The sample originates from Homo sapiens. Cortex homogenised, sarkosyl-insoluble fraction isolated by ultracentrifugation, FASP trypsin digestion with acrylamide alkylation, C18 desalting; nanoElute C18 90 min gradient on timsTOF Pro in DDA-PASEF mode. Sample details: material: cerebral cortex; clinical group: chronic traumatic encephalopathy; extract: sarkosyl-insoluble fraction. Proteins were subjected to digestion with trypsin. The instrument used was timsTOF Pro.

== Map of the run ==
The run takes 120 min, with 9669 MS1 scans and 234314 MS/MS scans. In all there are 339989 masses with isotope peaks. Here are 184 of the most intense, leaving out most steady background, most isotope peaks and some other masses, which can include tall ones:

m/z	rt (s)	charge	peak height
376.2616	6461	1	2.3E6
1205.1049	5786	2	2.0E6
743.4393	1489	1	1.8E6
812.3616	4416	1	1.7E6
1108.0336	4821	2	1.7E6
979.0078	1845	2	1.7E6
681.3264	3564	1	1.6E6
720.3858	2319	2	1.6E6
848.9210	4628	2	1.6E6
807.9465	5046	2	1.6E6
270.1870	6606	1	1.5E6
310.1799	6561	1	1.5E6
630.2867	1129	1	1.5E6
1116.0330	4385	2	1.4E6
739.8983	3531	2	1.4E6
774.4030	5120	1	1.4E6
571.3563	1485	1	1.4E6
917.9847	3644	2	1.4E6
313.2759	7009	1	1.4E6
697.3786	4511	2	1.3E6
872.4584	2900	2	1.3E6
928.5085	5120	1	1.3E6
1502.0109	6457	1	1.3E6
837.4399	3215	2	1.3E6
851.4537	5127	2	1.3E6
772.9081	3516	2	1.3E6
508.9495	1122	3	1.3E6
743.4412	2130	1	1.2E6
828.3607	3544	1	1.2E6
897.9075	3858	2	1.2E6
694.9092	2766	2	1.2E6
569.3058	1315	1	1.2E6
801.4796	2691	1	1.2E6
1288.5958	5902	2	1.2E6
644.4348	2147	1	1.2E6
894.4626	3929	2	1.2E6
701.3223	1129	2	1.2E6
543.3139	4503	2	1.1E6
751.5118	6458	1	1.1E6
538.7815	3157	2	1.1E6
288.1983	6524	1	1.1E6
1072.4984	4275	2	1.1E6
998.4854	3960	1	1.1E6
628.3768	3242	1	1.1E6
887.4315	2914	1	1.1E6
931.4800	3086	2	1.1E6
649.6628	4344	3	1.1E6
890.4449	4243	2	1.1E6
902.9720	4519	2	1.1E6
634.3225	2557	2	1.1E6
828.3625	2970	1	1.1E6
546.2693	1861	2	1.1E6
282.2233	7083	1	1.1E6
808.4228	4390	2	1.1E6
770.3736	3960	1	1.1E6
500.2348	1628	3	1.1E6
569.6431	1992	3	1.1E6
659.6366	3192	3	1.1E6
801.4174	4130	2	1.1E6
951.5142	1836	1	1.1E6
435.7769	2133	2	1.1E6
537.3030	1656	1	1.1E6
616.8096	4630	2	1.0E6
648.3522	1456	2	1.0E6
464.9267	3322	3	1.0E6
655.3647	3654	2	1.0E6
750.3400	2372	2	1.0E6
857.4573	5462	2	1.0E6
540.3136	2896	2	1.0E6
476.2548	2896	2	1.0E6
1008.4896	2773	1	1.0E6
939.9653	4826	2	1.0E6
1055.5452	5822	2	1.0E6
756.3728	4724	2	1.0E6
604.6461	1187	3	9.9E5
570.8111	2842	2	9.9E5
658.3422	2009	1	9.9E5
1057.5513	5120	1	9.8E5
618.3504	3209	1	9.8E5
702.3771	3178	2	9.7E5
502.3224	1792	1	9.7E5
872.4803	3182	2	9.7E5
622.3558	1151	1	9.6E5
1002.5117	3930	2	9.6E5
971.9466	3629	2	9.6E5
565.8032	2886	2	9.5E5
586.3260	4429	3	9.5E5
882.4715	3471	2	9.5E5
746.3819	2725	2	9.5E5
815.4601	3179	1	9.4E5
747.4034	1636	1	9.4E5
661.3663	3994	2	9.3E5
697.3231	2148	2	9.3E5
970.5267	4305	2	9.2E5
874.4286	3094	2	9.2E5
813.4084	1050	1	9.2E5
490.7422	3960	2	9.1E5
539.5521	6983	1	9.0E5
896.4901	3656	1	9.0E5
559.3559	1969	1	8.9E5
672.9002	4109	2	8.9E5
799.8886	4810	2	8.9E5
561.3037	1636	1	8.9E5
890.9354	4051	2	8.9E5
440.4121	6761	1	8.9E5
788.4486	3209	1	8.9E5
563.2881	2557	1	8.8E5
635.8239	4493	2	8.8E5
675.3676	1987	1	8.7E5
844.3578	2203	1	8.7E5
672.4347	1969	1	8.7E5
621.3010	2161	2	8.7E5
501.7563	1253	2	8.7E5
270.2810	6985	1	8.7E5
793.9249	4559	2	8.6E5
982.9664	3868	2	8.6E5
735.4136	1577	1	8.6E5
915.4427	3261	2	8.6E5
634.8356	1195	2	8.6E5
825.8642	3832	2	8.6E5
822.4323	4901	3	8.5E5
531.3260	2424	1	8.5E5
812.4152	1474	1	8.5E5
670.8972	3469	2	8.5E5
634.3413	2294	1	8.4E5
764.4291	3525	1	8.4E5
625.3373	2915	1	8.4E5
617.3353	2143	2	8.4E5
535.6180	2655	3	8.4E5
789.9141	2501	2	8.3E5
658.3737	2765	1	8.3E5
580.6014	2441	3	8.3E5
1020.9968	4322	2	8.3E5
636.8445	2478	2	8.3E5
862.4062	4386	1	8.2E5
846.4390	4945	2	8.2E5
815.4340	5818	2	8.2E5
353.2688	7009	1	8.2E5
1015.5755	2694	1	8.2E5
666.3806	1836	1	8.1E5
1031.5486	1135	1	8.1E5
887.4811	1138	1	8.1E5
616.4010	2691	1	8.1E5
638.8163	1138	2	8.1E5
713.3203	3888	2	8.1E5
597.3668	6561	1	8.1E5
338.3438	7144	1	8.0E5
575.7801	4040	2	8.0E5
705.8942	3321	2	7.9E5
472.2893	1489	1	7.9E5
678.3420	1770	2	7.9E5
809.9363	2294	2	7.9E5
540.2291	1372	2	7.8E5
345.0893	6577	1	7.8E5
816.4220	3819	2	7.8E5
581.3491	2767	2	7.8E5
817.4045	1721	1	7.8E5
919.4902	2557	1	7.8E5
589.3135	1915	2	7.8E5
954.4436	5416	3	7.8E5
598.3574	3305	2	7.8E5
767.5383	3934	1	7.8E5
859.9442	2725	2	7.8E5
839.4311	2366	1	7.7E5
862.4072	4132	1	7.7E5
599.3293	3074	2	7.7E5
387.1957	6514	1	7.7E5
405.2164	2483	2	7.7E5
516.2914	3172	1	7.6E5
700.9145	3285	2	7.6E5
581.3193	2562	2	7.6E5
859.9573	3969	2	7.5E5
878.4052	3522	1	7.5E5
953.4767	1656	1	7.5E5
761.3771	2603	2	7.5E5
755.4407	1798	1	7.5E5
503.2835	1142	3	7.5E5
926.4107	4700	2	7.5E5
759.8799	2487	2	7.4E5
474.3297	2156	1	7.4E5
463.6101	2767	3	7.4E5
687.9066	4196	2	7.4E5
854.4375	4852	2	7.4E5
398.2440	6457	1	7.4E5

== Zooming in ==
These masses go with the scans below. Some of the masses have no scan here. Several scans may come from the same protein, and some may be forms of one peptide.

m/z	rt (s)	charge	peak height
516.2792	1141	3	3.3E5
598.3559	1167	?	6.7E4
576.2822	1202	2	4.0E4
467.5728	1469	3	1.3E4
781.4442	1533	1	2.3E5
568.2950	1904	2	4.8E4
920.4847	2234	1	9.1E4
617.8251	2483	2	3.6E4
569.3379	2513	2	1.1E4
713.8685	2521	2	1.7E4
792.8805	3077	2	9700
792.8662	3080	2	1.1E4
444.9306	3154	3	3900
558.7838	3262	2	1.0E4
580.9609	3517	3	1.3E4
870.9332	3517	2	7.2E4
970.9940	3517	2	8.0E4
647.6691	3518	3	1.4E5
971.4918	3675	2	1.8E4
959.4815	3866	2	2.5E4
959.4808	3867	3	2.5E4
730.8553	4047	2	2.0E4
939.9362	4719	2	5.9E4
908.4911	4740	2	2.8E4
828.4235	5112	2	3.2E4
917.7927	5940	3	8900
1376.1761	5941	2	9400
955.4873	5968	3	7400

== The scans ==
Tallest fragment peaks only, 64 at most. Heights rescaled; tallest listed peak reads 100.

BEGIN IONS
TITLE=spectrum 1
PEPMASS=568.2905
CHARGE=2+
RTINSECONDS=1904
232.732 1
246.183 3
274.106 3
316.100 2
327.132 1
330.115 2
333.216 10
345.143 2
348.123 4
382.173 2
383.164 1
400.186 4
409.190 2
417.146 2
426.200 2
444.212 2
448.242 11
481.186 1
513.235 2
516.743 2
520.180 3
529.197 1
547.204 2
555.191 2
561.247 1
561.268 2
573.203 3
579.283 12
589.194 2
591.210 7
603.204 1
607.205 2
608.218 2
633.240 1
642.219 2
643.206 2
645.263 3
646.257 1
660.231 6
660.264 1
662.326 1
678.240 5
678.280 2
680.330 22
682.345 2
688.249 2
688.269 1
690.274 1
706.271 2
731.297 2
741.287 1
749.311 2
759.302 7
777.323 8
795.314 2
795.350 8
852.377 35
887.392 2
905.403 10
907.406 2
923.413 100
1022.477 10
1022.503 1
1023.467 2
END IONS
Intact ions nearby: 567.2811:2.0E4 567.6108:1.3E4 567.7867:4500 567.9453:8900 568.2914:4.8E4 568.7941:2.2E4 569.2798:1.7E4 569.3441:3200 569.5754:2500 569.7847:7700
Possible sequences:
  LVAGDTMDSVK - firm
Interpreted peaks: 246.183: y2 | 274.106: internal GDT | 330.115: internal DTM-H2O | 333.216: y3 | 345.143: internal AGDT | 348.123: internal DTM | 448.242: y4 | 561.268: y5-H2O | 579.283: y5 | 662.326: y6-H2O | 680.330: y6 | 795.350: y7 | 852.377: y8 | 905.403: y9-H2O | 923.413: y9 | 1022.477: y10

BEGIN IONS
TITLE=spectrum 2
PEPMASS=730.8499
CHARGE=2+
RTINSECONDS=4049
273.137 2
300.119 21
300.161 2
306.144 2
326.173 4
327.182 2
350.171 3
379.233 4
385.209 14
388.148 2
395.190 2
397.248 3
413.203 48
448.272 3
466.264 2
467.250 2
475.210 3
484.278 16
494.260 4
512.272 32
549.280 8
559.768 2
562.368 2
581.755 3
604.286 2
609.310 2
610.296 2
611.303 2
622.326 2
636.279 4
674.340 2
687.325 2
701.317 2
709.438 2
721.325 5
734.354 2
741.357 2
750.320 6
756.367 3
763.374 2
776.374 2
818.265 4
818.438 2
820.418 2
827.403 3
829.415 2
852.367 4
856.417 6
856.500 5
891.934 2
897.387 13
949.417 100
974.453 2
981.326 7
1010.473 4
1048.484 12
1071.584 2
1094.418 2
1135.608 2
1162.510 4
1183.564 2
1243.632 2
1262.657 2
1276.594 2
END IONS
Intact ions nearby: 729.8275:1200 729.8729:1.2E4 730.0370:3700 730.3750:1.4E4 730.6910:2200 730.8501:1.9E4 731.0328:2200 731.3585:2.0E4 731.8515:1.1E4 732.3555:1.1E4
Possible sequences:
  SPDLVPMGDWTSR - firm
Interpreted peaks: 300.119: b3 | 326.173: internal PDL | 385.209: a4 | 395.190: b4-H2O | 413.203: b4 | 475.210: y8++ | 484.278: a5 | 494.260: b5-H2O | 512.272: b5 | 549.280: y4 | 687.325: y12++ | 721.325: y6 | 852.367: y7 | 949.417: y8 | 1048.484: y9 | 1276.594: y11

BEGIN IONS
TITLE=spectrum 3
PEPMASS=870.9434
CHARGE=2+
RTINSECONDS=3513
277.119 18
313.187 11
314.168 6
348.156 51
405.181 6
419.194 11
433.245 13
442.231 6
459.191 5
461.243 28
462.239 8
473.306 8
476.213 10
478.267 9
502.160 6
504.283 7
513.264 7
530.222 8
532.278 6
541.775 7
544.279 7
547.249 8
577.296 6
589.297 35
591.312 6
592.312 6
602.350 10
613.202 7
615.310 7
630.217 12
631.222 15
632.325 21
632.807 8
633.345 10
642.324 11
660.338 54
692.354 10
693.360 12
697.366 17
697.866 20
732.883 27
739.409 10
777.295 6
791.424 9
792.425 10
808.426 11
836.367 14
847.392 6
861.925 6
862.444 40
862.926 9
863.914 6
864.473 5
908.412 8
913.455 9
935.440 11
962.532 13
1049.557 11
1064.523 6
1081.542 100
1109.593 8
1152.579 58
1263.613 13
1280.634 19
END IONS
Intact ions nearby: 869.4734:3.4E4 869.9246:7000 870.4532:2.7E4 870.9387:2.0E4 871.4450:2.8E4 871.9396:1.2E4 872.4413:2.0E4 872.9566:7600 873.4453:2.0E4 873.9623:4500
Possible sequences:
  FEALQAPAC[Propionamide]HENLVK - firm
Interpreted peaks: 277.119: b2 | 313.187: internal ALQ | 314.168: internal EAL | 348.156: b3 | 433.245: a4 | 442.231: internal EALQ | 461.243: b4 | 473.306: y4 | 532.278: y9-H2O++ | 589.297: b5 | 602.350: y5 | 642.324: b6-H2O | 660.338: b6 | 697.366: y12++ | 697.866: y12++ isotope | 732.883: y13++ | 739.409: y6 | 861.925: precursor-H2O++ | 913.455: y7 | 1064.523: y9-NH3 | 1081.542: y9 | 1152.579: y10 | 1263.613: y11-NH3 | 1280.634: y11

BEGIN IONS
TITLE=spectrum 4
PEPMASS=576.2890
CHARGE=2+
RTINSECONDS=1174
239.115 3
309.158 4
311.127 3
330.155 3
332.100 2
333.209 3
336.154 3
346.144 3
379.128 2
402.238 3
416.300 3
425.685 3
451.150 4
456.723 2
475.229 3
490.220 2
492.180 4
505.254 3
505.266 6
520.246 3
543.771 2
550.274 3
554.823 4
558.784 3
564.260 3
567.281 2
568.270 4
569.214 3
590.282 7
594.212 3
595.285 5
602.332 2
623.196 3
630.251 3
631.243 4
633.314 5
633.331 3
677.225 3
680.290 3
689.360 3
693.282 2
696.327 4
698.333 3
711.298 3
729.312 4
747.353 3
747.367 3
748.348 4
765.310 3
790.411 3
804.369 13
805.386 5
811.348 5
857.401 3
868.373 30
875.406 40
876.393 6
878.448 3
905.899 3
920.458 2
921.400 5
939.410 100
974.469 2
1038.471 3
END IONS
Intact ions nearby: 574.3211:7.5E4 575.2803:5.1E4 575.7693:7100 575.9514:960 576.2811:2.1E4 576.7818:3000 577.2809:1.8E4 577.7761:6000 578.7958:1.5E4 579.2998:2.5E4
Against scan 1, the neutral mass is about 16.00 Da heavier. Shared peaks include that scan's y3. Shifted by that mass: scan 1's y5 to 595.285, y6 to 696.327, y7 to 811.348, y8 to 868.373, y9 to 939.410.
Possible sequences:
  LVAGDTM[Oxidation]DSVK - firm
Interpreted peaks: 333.209: y3 | 425.685: y8-H2O++ | 451.150: internal TM[Oxidation]DS | 567.281: precursor-H2O++ | 595.285: y5 | 696.327: y6 | 747.353: y7-CH4SO | 804.369: y8-CH4SO | 811.348: y7 | 868.373: y8 | 875.406: y9-CH4SO | 921.400: y9-H2O | 939.410: y9 | 1038.471: y10

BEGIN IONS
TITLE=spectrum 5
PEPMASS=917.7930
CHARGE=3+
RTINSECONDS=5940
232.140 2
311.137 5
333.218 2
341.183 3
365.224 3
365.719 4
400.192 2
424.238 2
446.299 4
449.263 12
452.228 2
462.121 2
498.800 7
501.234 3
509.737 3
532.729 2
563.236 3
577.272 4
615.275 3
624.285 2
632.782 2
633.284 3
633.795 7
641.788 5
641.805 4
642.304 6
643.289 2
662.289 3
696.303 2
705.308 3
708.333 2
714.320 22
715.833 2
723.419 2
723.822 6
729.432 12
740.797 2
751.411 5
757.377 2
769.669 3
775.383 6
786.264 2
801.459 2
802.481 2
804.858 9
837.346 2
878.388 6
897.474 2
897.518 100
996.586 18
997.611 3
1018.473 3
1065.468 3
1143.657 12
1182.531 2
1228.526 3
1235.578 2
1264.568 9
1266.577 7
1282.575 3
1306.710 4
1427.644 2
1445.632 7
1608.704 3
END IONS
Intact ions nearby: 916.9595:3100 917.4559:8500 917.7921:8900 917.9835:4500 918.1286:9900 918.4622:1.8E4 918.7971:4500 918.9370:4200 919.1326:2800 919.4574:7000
Possible sequences:
  VTSASTDLQDYTYYFVPAPWLSVK - good
Interpreted peaks: 311.137: internal YF | 333.218: y3 | 341.183: b4-H2O | 365.224: y6++ | 446.299: y4 | 449.263: y8++ | 452.228: internal PAPW | 498.800: y9++ | 662.289: b7 | 729.432: y6 | 757.377: b8-H2O | 775.383: b8 | 897.518: y8 | 996.586: y9 | 1018.473: b10 | 1143.657: y10 | 1264.568: b12-H2O | 1282.575: b12 | 1306.710: y11 | 1427.644: b13-H2O | 1445.632: b13 | 1608.704: b14

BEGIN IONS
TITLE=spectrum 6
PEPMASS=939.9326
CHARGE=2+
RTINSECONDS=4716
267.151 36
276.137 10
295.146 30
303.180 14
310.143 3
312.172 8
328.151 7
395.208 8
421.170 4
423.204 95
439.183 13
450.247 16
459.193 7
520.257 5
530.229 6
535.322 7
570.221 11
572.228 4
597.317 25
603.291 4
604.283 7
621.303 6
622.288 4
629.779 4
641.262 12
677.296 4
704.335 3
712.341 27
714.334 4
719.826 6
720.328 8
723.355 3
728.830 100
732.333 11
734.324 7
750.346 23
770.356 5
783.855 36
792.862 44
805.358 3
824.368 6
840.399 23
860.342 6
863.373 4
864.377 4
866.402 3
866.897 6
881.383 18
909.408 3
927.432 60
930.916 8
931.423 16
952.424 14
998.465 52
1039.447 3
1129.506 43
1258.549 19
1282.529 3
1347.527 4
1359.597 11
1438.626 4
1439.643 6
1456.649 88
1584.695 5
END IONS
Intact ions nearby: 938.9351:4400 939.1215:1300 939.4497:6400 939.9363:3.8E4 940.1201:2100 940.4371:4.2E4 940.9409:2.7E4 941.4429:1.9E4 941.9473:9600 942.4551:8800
Possible sequences:
  FFQPTEMASQDFFQR - firm
Interpreted peaks: 267.151: a2 | 276.137: internal FQ | 295.146: b2 | 303.180: y2 | 328.151: internal PTE | 395.208: a3 | 423.204: b3 | 450.247: y3 | 459.193: internal PTEM | 520.257: b4 | 530.229: internal PTEMA | 597.317: y4 | 603.291: b5-H2O | 604.283: b5-NH3 | 621.303: b5 | 629.779: y10++ | 712.341: y5 | 719.826: y12-H2O++ | 720.328: y12-NH3++ | 728.830: y12++ | 732.333: b6-H2O | 750.346: b6 | 783.855: y13-H2O++ | 792.862: y13++ | 840.399: y6 | 863.373: b7-H2O | 866.402: y14++ | 866.897: y14++ isotope | 881.383: b7 | 909.408: y7-H2O | 927.432: y7 | 930.916: precursor-H2O++ | 931.423: precursor-NH3++ | 952.424: b8 | 998.465: y8 | 1039.447: b9 | 1129.506: y9 | 1258.549: y10 | 1282.529: b11 | 1359.597: y11 | 1438.626: y12-H2O | 1439.643: y12-NH3 | 1456.649: y12 | 1584.695: y13

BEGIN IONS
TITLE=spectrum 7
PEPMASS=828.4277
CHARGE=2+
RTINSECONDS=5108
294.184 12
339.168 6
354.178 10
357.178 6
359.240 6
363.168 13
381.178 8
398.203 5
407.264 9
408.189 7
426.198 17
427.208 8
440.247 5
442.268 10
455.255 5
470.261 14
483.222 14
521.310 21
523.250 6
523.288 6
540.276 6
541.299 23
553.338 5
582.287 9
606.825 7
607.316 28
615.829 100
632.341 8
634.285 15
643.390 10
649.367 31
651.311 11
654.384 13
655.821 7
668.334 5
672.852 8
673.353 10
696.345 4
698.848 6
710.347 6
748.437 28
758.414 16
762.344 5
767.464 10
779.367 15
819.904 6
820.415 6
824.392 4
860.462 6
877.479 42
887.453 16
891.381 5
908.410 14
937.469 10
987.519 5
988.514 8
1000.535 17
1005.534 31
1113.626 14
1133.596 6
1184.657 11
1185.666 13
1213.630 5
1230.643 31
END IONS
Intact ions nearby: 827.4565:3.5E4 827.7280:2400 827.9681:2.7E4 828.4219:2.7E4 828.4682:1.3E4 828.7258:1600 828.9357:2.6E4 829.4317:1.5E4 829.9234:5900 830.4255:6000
Possible sequences:
  [Gln->pyro-Glu]-QLSNPQQEVQNIFK - firm
Interpreted peaks: 294.184: y2 | 339.168: internal QEV-H2O | 354.178: internal PQQ | 357.178: internal QEV | 398.203: a4 | 407.264: y3 | 408.189: b4-H2O | 426.198: b4 | 483.222: internal PQQE | 521.310: y4 | 523.250: b5 | 582.287: internal PQQEV | 606.825: y10-H2O++ | 607.316: y10-NH3++ | 615.829: y10++ | 632.341: y5-NH3 | 634.285: b6-NH3 | 649.367: y5 | 651.311: b6 | 672.852: y11++ | 673.353: y11++ isotope | 710.347: internal PQQEVQ | 748.437: y6 | 762.344: b7-NH3 | 779.367: b7 | 819.904: precursor-NH3++ | 860.462: y7-NH3 | 877.479: y7 | 891.381: b8-NH3 | 908.410: b8 | 987.519: y8-H2O | 988.514: y8-NH3 | 1005.534: y8 | 1133.596: y9 | 1213.630: y10-NH3 | 1230.643: y10

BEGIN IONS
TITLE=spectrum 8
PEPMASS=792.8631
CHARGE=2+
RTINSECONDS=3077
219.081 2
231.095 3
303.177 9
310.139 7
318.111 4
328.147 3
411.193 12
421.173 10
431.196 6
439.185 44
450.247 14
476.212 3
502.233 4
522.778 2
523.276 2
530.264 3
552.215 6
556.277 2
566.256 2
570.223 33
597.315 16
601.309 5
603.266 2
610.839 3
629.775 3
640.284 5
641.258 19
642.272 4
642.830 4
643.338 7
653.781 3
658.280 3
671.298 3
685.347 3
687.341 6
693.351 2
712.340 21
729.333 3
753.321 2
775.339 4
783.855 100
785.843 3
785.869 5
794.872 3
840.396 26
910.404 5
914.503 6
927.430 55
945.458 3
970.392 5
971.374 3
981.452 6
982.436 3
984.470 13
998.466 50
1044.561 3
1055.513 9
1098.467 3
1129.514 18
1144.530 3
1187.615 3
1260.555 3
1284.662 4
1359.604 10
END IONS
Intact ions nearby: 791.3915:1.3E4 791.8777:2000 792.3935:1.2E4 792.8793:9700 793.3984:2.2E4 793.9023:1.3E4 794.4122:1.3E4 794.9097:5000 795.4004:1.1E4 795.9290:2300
Relative to scan 6, the neutral mass is about 294.14 Da lighter. Shared peaks include scan 6's y4, y5, y6, y7, y8, y9, y10++ and y11. Shifted by that mass: that scan's b8 to 658.280 (b6 here).
Possible sequences:
  QPTEMASQDFFQR - firm
Interpreted peaks: 231.095: internal TE | 303.177: y2 | 310.139: b3-NH3 | 328.147: internal PTE | 439.185: b4-NH3 | 450.247: y3 | 570.223: b5-NH3 | 597.315: y4 | 629.775: y10++ | 640.284: b6-H2O | 641.258: b6-NH3 | 658.280: b6 | 671.298: y11-H2O++ | 712.340: y5 | 783.855: precursor-H2O++ | 840.396: y6 | 910.404: y7-NH3 | 927.430: y7 | 970.392: b9-H2O | 971.374: b9-NH3 | 981.452: y8-NH3 | 998.466: y8 | 1129.514: y9 | 1359.604: y11

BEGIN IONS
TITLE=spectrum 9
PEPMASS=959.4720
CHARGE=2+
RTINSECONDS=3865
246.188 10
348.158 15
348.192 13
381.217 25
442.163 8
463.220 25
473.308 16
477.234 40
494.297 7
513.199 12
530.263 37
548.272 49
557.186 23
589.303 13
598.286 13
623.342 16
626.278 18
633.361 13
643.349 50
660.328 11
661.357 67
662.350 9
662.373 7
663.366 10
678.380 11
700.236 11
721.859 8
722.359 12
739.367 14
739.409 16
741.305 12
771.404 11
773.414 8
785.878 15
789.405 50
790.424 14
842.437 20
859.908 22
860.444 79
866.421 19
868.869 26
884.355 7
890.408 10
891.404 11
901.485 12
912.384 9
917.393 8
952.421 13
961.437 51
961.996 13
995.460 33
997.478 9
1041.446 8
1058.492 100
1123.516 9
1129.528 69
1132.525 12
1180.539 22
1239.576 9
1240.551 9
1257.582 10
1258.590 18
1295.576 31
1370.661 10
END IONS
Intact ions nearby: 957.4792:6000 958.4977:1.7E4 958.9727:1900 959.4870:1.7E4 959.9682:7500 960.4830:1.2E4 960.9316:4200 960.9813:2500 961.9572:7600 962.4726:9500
Against scan 3, the neutral mass is about 177.06 Da heavier. The peaks in common include that scan's y4 and y6. Shifted by that mass, divided by the ion's charge: scan 3's y12++ to 785.878 (y14++ here).
Possible sequences:
  TVFEALQAPAC[Trioxidation]HENLVK - good
Interpreted peaks: 348.192: b3 | 473.308: y4 | 477.234: b4 | 530.263: b5-H2O | 548.272: b5 | 633.361: a6 | 643.349: b6-H2O | 661.357: b6 | 700.236: internal PAC[Trioxidation]HEN | 739.409: y6 | 771.404: b7-H2O | 785.878: y14++ | 842.437: b8-H2O | 860.444: b8 | 890.408: y7 | 891.404: y7 isotope | 961.437: y8 | 1058.492: y9 | 1129.528: y10 | 1239.576: y11-H2O | 1240.551: y11-NH3 | 1257.582: y11 | 1370.661: y12

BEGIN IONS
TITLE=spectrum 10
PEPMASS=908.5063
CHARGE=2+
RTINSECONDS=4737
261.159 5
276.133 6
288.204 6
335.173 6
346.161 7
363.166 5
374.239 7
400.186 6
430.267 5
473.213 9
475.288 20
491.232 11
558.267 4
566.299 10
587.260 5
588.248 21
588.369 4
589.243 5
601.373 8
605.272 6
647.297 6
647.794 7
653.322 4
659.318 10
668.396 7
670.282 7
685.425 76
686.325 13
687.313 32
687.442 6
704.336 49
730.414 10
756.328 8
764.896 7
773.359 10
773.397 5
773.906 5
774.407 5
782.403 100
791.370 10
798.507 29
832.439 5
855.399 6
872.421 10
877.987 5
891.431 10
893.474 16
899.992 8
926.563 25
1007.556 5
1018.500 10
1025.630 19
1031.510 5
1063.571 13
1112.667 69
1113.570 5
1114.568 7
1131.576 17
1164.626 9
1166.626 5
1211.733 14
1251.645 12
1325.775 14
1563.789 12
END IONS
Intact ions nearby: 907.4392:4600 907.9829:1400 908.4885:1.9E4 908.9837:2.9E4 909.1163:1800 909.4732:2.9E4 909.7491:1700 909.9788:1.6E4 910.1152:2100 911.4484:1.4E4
Possible sequences:
  GGTFQNVSVQLPITLNK - firm
Interpreted peaks: 261.159: y2 | 276.133: internal FQ | 335.173: a4 | 363.166: b4 | 374.239: y3 | 473.213: b5-H2O | 475.288: y4 | 491.232: b5 | 587.260: b6-H2O | 588.248: b6-NH3 | 588.369: y5 | 605.272: b6 | 668.396: y6-NH3 | 685.425: y6 | 686.325: b7-H2O | 687.313: b7-NH3 | 704.336: b7 | 773.359: b8-H2O | 791.370: b8 | 798.507: y7 | 872.421: b9-H2O | 899.992: precursor-NH3++ | 926.563: y8 | 1018.500: b10 | 1025.630: y9 | 1112.667: y10 | 1113.570: b11-H2O | 1114.568: b11-NH3 | 1131.576: b11 | 1211.733: y11 | 1325.775: y12

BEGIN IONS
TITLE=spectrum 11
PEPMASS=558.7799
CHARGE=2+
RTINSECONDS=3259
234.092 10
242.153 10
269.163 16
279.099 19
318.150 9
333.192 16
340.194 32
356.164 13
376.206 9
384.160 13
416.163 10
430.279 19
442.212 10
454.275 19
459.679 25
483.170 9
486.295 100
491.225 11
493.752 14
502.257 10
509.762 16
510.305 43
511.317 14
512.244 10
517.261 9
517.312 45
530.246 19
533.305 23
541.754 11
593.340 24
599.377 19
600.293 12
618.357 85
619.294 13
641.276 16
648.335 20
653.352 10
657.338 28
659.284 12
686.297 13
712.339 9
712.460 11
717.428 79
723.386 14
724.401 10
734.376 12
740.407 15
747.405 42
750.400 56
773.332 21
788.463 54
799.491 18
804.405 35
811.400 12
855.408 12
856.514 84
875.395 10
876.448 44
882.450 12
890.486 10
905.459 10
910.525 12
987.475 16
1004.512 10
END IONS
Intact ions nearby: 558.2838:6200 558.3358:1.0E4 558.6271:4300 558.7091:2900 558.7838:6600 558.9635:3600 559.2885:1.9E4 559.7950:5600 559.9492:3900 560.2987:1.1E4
Possible sequences:
  NPTFM[Oxidation]GLALH - good
Interpreted peaks: 269.163: y2 | 340.194: y3 | 442.212: b4-H2O | 510.305: y5 | 593.340: y6-CH4SO | 657.338: y6 | 740.407: y7-CH4SO | 804.405: y7 | 905.459: y8

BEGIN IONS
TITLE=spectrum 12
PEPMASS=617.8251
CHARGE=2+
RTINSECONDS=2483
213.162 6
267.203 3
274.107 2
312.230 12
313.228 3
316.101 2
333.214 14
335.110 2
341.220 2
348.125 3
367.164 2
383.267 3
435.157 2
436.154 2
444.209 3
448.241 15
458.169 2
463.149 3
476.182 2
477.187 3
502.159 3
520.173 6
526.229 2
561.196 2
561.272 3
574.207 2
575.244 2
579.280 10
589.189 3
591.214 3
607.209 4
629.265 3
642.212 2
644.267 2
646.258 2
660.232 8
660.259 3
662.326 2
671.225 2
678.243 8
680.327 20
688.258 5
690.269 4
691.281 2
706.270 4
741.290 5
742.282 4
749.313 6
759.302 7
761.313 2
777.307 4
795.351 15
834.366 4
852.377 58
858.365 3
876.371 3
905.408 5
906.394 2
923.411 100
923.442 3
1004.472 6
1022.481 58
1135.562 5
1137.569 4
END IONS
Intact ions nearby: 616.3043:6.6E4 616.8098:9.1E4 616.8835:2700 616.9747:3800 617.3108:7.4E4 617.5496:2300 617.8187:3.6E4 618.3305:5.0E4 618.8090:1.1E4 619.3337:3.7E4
Relative to scan 1, this peptide measures about 99.07 Da heavier. The peaks in common include scan 1's y3, y4, y5, y6, y7, y8, y9 and y10.
Possible sequences:
  VLVAGDTMDSVK - firm
Interpreted peaks: 213.162: b2 | 312.230: b3 | 333.214: y3 | 341.220: internal LVAG | 348.125: internal DTM | 383.267: b4 | 435.157: internal TMDS | 448.241: y4 | 463.149: internal DTMD | 561.272: y5-H2O | 579.280: y5 | 662.326: y6-H2O | 680.327: y6 | 795.351: y7 | 834.366: y8-H2O | 852.377: y8 | 905.408: y9-H2O | 906.394: y9-NH3 | 923.411: y9 | 1004.472: y10-H2O | 1022.481: y10 | 1135.562: y11

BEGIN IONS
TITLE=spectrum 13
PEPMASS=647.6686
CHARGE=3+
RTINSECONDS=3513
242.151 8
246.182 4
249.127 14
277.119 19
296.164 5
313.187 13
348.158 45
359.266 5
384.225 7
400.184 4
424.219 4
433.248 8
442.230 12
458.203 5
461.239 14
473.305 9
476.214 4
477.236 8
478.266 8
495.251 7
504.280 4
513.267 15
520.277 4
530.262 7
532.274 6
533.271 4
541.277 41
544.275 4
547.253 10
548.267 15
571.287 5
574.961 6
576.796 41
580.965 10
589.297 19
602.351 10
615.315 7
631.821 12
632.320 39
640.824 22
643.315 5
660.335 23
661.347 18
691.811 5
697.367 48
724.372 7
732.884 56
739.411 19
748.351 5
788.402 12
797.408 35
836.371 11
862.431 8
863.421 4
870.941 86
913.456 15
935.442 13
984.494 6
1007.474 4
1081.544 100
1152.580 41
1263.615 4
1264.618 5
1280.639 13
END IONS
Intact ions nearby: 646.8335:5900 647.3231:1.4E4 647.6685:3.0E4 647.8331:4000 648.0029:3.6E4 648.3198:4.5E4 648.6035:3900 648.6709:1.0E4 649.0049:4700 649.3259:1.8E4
Compared with scan 9, the neutral mass is about 23.05 Da heavier. The peaks in common include scan 9's b4, b5, y4 and y6. Moved by the same mass: scan 9's y7 to 913.456, y8 to 984.494, y9 to 1081.544, y10 to 1152.580, y11 to 1280.639.
Possible sequences:
  TVFEALQAPAC[Propionamide]HENLVK - firm
Interpreted peaks: 242.151: internal LQ | 246.182: y2 | 277.119: internal FE | 313.187: internal ALQ | 348.158: internal FEA | 359.266: y3 | 384.225: internal ALQA | 442.230: internal EALQ | 461.239: internal FEAL | 473.305: y4 | 477.236: b4 | 520.277: a5 | 530.262: b5-H2O | 532.274: y9-H2O++ | 541.277: y9++ | 548.267: b5 | 576.796: y10++ | 580.965: y15+++ | 602.351: y5 | 631.821: y11-H2O++ | 640.824: y11++ | 697.367: y12++ | 724.372: y13-NH3++ | 732.884: y13++ | 739.411: y6 | 788.402: y14-H2O++ | 797.408: y14++ | 862.431: y15-NH3++ | 870.941: y15++ | 913.456: y7 | 984.494: y8 | 1081.544: y9 | 1152.580: y10 | 1263.615: y11-NH3 | 1264.618: y11-NH3 isotope | 1280.639: y11

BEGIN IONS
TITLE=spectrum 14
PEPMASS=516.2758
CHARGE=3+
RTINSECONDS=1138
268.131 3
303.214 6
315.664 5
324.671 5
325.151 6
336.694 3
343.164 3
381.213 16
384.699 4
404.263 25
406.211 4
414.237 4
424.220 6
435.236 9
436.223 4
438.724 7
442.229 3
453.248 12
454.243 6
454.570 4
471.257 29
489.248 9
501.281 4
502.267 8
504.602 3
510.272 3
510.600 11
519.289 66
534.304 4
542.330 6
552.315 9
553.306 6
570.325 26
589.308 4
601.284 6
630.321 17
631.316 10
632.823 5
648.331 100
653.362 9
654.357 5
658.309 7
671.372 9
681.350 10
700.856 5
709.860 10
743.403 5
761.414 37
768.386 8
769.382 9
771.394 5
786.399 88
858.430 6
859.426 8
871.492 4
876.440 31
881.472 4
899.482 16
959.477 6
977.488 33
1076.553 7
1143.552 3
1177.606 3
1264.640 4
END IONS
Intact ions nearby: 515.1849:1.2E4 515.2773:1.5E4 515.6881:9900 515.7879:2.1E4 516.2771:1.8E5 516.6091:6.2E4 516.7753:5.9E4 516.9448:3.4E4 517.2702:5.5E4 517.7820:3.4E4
Possible sequences:
  KGPSTVTDLEDTKR - firm
Interpreted peaks: 303.214: y2 | 315.664: y5-H2O++ | 324.671: y5++ | 343.164: internal GPST | 381.213: y6++ | 384.699: b8-H2O++ | 404.263: y3 | 438.724: y7++ | 453.248: b5-H2O | 454.570: y12+++ | 471.257: b5 | 489.248: y8++ | 501.281: y4-H2O | 502.267: y4-NH3 | 510.272: precursor-H2O+++ | 510.600: precursor-NH3+++ | 519.289: y4 | 542.330: a6 | 552.315: b6-H2O | 570.325: b6 | 589.308: y10++ | 601.284: internal PSTVTD | 630.321: y5-H2O | 632.823: y11++ | 648.331: y5 | 653.362: b7-H2O | 671.372: b7 | 681.350: y12++ | 700.856: y13-H2O++ | 709.860: y13++ | 743.403: y6-H2O | 761.414: y6 | 768.386: b8-H2O | 786.399: b8 | 858.430: y7-H2O | 871.492: a9 | 876.440: y7 | 881.472: b9-H2O | 899.482: b9 | 959.477: y8-H2O | 977.488: y8 | 1076.553: y9 | 1143.552: b11 | 1177.606: y10 | 1264.640: y11

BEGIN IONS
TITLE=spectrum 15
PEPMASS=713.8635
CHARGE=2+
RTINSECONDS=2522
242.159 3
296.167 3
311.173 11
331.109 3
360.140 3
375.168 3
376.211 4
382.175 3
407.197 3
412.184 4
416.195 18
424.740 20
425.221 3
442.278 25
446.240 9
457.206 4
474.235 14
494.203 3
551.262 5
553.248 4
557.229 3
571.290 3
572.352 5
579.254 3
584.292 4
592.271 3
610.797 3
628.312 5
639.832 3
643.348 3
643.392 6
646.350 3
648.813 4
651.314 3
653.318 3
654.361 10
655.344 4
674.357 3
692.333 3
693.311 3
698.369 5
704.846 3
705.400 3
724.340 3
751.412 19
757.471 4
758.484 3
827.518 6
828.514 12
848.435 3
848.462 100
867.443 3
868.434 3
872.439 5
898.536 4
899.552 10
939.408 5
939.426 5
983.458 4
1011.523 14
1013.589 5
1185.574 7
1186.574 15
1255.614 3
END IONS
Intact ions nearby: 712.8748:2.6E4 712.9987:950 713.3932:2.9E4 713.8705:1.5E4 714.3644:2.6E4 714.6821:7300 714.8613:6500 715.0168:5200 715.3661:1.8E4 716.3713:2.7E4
Possible sequences:
  LQC[Propionamide]YPPPDPAVR - firm
Interpreted peaks: 376.211: y7++ | 416.195: b3 | 424.740: y8++ | 442.278: y4 | 551.262: a4 | 579.254: b4 | 584.292: y10-H2O++ | 648.813: y11-NH3++ | 654.361: y6 | 704.846: precursor-H2O++ | 751.412: y7 | 848.462: y8 | 1011.523: y9 | 1185.574: y10

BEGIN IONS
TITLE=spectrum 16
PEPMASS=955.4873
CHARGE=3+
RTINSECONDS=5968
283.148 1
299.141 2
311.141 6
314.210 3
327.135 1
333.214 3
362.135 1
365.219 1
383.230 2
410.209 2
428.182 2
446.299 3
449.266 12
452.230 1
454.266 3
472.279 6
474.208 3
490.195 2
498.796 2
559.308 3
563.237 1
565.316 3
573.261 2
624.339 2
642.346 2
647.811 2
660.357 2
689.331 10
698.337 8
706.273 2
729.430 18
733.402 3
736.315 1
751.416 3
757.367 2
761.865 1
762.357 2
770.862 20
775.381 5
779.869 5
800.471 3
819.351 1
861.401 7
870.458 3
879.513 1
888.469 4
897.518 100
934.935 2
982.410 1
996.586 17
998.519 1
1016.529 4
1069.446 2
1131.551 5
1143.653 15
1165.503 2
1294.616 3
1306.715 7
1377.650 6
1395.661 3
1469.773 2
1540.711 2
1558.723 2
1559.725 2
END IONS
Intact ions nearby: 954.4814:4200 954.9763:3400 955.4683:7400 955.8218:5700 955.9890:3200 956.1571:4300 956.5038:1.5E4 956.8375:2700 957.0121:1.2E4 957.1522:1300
Relative to scan 5, this peptide measures about 113.08 Da heavier. Recurring here: that scan's y6, y6++, y8, y8++, y9, y9++, y10 and y11. Moved by the same mass: that scan's b7 to 775.381 (b8 here), b8 to 888.469 (b9 here), b10 to 1131.551 (b11 here), b12 to 1395.661 (b13 here), b13 to 1558.723 (b14 here).
Possible sequences:
  IVTSASTDLQDYTYYFVPAPWLSVK - firm
Interpreted peaks: 299.141: internal YY-CO | 311.141: internal YF | 314.210: b3 | 327.135: internal YY | 333.214: y3 | 365.219: y6++ | 383.230: b4-H2O | 410.209: internal YFV | 428.182: internal YTY | 446.299: y4 | 449.266: y8++ | 452.230: internal PAPW | 454.266: b5-H2O | 472.279: b5 | 498.796: y9++ | 559.308: b6 | 565.316: internal PAPWL | 642.346: b7-H2O | 660.357: b7 | 729.430: y6 | 757.367: b8-H2O | 775.381: b8 | 800.471: y7 | 870.458: b9-H2O | 879.513: y8-H2O | 888.469: b9 | 897.518: y8 | 996.586: y9 | 998.519: b10-H2O | 1016.529: b10 | 1131.551: b11 | 1143.653: y10 | 1294.616: b12 | 1306.715: y11 | 1377.650: b13-H2O | 1395.661: b13 | 1469.773: y12 | 1540.711: b14-H2O | 1558.723: b14 | 1559.725: b14 isotope

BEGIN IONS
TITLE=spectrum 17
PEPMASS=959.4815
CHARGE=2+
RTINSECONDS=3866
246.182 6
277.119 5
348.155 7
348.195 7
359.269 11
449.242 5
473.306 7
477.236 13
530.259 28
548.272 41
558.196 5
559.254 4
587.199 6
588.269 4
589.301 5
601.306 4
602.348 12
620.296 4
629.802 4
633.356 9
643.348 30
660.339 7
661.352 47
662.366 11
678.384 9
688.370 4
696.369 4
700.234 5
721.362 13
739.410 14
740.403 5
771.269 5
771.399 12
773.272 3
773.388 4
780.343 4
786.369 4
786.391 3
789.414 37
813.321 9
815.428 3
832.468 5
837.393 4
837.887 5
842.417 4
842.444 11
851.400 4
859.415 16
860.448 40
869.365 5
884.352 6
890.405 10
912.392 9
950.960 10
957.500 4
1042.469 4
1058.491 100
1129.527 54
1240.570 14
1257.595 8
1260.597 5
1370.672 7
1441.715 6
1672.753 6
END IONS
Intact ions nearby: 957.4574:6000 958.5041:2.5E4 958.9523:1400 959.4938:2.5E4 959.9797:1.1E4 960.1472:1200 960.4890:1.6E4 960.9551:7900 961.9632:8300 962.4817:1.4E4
Same precursor as scan 9 and at about the same time. The peaks in common include that scan's b8, y4, y6, y7, y9, y10, y11 and y12.
Possible sequences:
  TVFEALQAPAC[Trioxidation]HENLVK - good
Interpreted peaks: 246.182: y2 | 277.119: internal FE | 348.155: internal FEA | 348.195: b3 | 359.269: y3 | 449.242: a4 | 473.306: y4 | 477.236: b4 | 530.259: b5-H2O | 548.272: b5 | 602.348: y5 | 620.296: y11-H2O++ | 633.356: a6 | 643.348: b6-H2O | 661.352: b6 | 700.234: internal PAC[Trioxidation]HEN | 721.362: y13++ | 739.410: y6 | 771.399: b7-H2O | 780.343: b14++ | 789.414: b7 | 842.444: b8-H2O | 859.415: y15++ | 860.448: b8 | 890.405: y7 | 950.960: precursor-NH3++ | 957.500: b9 | 1058.491: y9 | 1129.527: y10 | 1240.570: y11-NH3 | 1257.595: y11 | 1370.672: y12 | 1441.715: y13 | 1672.753: b15

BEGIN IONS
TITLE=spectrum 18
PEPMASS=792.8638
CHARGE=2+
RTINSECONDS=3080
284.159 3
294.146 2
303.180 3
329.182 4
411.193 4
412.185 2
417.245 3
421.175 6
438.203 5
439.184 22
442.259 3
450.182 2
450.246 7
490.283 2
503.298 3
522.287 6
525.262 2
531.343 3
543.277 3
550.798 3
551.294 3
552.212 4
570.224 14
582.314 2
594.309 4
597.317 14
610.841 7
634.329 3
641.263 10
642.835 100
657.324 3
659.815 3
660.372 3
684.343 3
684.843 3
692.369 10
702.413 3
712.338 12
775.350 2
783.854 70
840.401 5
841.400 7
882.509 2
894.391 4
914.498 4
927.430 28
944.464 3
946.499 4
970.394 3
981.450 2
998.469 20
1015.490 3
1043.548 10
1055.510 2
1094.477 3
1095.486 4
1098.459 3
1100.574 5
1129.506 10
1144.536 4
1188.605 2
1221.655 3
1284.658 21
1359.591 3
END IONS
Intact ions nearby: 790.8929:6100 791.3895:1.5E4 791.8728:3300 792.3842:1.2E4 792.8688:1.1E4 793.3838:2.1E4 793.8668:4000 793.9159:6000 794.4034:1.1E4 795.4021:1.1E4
The same precursor as scan 8 and at about the same time. Shared peaks include scan 8's y3, y4, y5, y6, y7, y8, y9 and y11.
Possible sequences:
  QPTEMASQDFFQR - firm
Interpreted peaks: 303.180: y2 | 412.185: y6-NH3++ | 438.203: b4-H2O | 439.184: b4-NH3 | 450.246: y3 | 570.224: b5-NH3 | 597.317: y4 | 641.263: b6-NH3 | 712.338: y5 | 783.854: precursor-H2O++ | 840.401: y6 | 927.430: y7 | 970.394: b9-H2O | 981.450: y8-NH3 | 998.469: y8 | 1129.506: y9 | 1359.591: y11

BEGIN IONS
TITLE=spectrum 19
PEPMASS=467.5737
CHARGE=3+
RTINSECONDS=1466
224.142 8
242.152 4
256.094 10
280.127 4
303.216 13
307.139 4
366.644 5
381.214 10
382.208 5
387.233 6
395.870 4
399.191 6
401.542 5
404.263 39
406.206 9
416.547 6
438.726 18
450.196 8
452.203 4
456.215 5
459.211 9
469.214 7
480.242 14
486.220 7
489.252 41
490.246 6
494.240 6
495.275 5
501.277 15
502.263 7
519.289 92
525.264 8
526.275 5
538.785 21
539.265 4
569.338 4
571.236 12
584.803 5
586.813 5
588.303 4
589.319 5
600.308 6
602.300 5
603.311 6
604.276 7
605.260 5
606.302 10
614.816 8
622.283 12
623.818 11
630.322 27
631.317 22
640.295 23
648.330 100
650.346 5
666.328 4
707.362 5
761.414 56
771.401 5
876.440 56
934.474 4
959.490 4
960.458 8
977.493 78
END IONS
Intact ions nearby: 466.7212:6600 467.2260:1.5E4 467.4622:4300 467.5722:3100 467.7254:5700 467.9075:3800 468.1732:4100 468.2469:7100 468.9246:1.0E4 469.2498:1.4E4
Relative to scan 14, this peptide measures about 146.11 Da lighter. Recurring here: that scan's y4, y5, y6, y6++, y7, y7++, y8 and y8++. Shifted by that mass: that scan's b7 to 525.264 (b6 here), b8 to 640.295 (b7 here).
Possible sequences:
  GPS[Dehydrated]TVTDLEDTKR - tentative
  GPST[Dehydrated]VTDLEDTKR - speculative
The site of the modification is ambiguous.
Interpreted peaks (first sequence): 303.216: y2 | 307.139: b4-H2O | 381.214: y6++ | 387.233: y3-NH3 | 404.263: y3 | 406.206: b5-H2O | 438.726: y7++ | 459.211: internal TDLE | 480.242: y8-H2O++ | 489.252: y8++ | 501.277: y4-H2O | 502.263: y4-NH3 | 519.289: y4 | 525.264: b6 | 538.785: y9++ | 614.816: y11-H2O++ | 622.283: b7-H2O | 623.818: y11++ | 630.322: y5-H2O | 631.317: y5-NH3 | 640.295: b7 | 648.330: y5 | 761.414: y6 | 876.440: y7 | 959.490: y8-H2O | 960.458: y8-NH3 | 977.493: y8

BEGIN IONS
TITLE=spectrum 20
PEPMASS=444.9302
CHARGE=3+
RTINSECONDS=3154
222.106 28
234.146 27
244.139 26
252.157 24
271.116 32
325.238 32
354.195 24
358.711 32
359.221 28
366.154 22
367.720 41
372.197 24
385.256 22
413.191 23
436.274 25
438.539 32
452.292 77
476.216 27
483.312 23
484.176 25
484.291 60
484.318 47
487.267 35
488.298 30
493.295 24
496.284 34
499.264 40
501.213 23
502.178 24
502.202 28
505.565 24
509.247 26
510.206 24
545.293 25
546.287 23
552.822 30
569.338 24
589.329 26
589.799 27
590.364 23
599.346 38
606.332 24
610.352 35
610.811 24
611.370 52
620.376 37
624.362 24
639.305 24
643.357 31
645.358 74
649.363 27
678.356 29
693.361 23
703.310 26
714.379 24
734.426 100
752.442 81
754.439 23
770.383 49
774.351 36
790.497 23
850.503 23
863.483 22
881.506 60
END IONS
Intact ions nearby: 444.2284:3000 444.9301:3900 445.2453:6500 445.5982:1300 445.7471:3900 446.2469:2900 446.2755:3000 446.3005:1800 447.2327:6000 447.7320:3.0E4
Possible sequences: no reliable match

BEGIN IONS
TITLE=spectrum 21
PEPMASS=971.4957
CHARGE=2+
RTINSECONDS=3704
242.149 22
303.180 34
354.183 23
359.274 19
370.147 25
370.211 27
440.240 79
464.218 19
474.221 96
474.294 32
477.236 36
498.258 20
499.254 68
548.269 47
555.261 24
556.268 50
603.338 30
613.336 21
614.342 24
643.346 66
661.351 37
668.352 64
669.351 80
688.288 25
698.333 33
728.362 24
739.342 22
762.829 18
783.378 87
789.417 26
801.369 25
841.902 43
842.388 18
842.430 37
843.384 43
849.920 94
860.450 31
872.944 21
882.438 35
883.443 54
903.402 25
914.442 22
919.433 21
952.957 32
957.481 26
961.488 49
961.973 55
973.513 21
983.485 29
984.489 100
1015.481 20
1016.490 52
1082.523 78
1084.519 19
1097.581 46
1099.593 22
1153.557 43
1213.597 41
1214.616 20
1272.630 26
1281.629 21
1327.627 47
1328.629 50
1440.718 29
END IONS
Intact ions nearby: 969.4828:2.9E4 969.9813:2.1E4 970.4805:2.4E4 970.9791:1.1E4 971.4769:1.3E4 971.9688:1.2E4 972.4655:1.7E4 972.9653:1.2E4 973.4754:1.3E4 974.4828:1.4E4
Relative to scan 13, this peptide measures about 0.99 Da heavier. The peaks in common include that scan's b4 and b5. Moved by the same mass: that scan's y4 to 474.294, y5 to 603.338, y7 to 914.442, y9 to 1082.523, y10 to 1153.557.
Possible sequences:
  TVFEALQAPAC[Propionamide]HEN[Deamidated]LVK - fair
Interpreted peaks: 474.294: y4 | 477.236: b4 | 548.269: b5 | 603.338: y5 | 643.346: b6-H2O | 661.351: b6 | 789.417: b7 | 842.430: b8-H2O | 860.450: b8 | 914.442: y7 | 1082.523: y9 | 1153.557: y10 | 1281.629: y11

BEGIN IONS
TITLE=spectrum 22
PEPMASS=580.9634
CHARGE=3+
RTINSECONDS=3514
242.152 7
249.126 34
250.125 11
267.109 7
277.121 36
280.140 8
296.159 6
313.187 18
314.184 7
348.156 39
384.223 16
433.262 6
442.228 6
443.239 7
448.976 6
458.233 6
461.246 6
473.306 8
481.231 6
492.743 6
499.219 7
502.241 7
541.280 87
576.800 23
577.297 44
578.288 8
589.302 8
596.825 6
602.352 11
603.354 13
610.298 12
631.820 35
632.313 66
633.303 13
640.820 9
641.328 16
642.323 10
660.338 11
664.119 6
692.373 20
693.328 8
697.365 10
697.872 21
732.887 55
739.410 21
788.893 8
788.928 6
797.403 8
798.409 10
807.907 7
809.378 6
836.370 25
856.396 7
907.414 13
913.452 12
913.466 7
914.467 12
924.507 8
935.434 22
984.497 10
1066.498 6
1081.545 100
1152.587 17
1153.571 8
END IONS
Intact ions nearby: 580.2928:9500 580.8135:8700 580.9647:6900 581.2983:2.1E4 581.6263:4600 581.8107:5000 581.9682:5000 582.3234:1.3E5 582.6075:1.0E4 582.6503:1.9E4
The same neutral mass as scan 3, at another charge and at about the same time. Recurring here: scan 3's y4, y5, y6, y7, y9, y10, y12++ and y13++.
Possible sequences:
  FEALQAPAC[Propionamide]HENLVK - firm
Interpreted peaks: 242.152: internal LQ | 249.126: a2 | 267.109: internal HE | 277.121: b2 | 313.187: internal ALQ | 348.156: b3 | 384.223: internal ALQA | 442.228: internal EALQ | 461.246: b4 | 473.306: y4 | 492.743: y8++ | 541.280: y9++ | 576.800: y10++ | 589.302: b5 | 602.352: y5 | 631.820: y11-H2O++ | 632.313: y11-NH3++ | 640.820: y11++ | 642.323: b6-H2O | 660.338: b6 | 697.365: y12++ | 732.887: y13++ | 739.410: y6 | 788.893: b14-H2O++ | 797.403: y14++ | 913.452: y7 | 984.497: y8 | 1081.545: y9 | 1152.587: y10

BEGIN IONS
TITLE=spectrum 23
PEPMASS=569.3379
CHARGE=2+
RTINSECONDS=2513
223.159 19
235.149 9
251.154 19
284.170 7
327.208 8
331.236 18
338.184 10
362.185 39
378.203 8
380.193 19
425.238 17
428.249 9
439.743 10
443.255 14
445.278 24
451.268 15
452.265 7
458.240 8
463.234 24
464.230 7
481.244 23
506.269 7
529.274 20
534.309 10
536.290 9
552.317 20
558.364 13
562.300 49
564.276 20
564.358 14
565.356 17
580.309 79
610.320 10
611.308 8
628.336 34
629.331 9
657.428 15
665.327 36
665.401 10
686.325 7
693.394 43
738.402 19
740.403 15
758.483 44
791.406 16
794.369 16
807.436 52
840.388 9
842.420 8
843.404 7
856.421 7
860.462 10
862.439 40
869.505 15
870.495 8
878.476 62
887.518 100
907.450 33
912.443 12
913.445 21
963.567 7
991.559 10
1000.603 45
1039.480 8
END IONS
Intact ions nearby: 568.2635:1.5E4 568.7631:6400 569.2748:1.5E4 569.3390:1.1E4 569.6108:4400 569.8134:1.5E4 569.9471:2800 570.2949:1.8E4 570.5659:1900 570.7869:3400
Possible sequences:
  HIETVINALK - firm
Interpreted peaks: 223.159: a2 | 251.154: b2 | 331.236: y3 | 362.185: b3-H2O | 380.193: b3 | 428.249: y4-NH3 | 439.743: b8++ | 445.278: y4 | 463.234: b4-H2O | 481.244: b4 | 552.317: a5 | 558.364: y5 | 562.300: b5-H2O | 580.309: b5 | 657.428: y6 | 665.401: a6 | 693.394: b6 | 758.483: y7 | 807.436: b7 | 860.462: b8-H2O | 869.505: y8-H2O | 870.495: y8-NH3 | 878.476: b8 | 887.518: y8 | 963.567: a9 | 991.559: b9 | 1000.603: y9

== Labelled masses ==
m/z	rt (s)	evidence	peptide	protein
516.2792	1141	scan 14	KGPSTVTDLEDTKR	AP2A2
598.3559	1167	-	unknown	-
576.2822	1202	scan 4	LVAGDTM[Oxidation]DSVK	AP2A2
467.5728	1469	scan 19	GPS[Dehydrated]TVTDLEDTKR (site uncertain)	AP2A2
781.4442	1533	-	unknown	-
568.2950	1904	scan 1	LVAGDTMDSVK	AP2A2
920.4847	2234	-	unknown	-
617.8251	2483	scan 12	VLVAGDTMDSVK	AP2A2
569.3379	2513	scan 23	HIETVINALK	AP2A2
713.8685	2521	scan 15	LQC[Propionamide]YPPPDPAVR	AP2A2
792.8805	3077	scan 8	QPTEMASQDFFQR	AP2A2
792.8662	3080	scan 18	QPTEMASQDFFQR	AP2A2
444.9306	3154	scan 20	unknown	-
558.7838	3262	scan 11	NPTFM[Oxidation]GLALH	AP2A2
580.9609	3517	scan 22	FEALQAPAC[Propionamide]HENLVK	AP2A2
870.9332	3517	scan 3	FEALQAPAC[Propionamide]HENLVK	AP2A2
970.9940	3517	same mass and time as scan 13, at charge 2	TVFEALQAPAC[Propionamide]HENLVK	AP2A2
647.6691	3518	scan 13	TVFEALQAPAC[Propionamide]HENLVK	AP2A2
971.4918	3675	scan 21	TVFEALQAPAC[Propionamide]HEN[Deamidated]LVK (uncertain)	AP2A2, if the peptide is right
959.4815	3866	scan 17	TVFEALQAPAC[Trioxidation]HENLVK	AP2A2
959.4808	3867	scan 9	TVFEALQAPAC[Trioxidation]HENLVK	AP2A2
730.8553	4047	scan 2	SPDLVPMGDWTSR	AP2A2
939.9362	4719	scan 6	FFQPTEMASQDFFQR	AP2A2
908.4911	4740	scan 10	GGTFQNVSVQLPITLNK	AP2A2
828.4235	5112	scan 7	[Gln->pyro-Glu]-QLSNPQQEVQNIFK	AP2A2
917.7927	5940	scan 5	VTSASTDLQDYTYYFVPAPWLSVK	AP2A2
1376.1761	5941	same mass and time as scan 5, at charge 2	VTSASTDLQDYTYYFVPAPWLSVK	AP2A2
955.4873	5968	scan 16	IVTSASTDLQDYTYYFVPAPWLSVK	AP2A2

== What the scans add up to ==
- Scans 1, 2, 3, 4, 5, 6, 7, 8, 9, 10, 11, 12, 13, 14, 15, 16, 17, 18, 19, 22 and 23: 16 peptides of AP-2 complex subunit alpha-2 (AP2A2, O94973). These scans cover residues 124-133, 154-165, 179-191, 236-260, 265-276, 368-377, 481-497, 619-632, 809-840 and 843-856 of its 939 residues. Scan 21 may belong here too.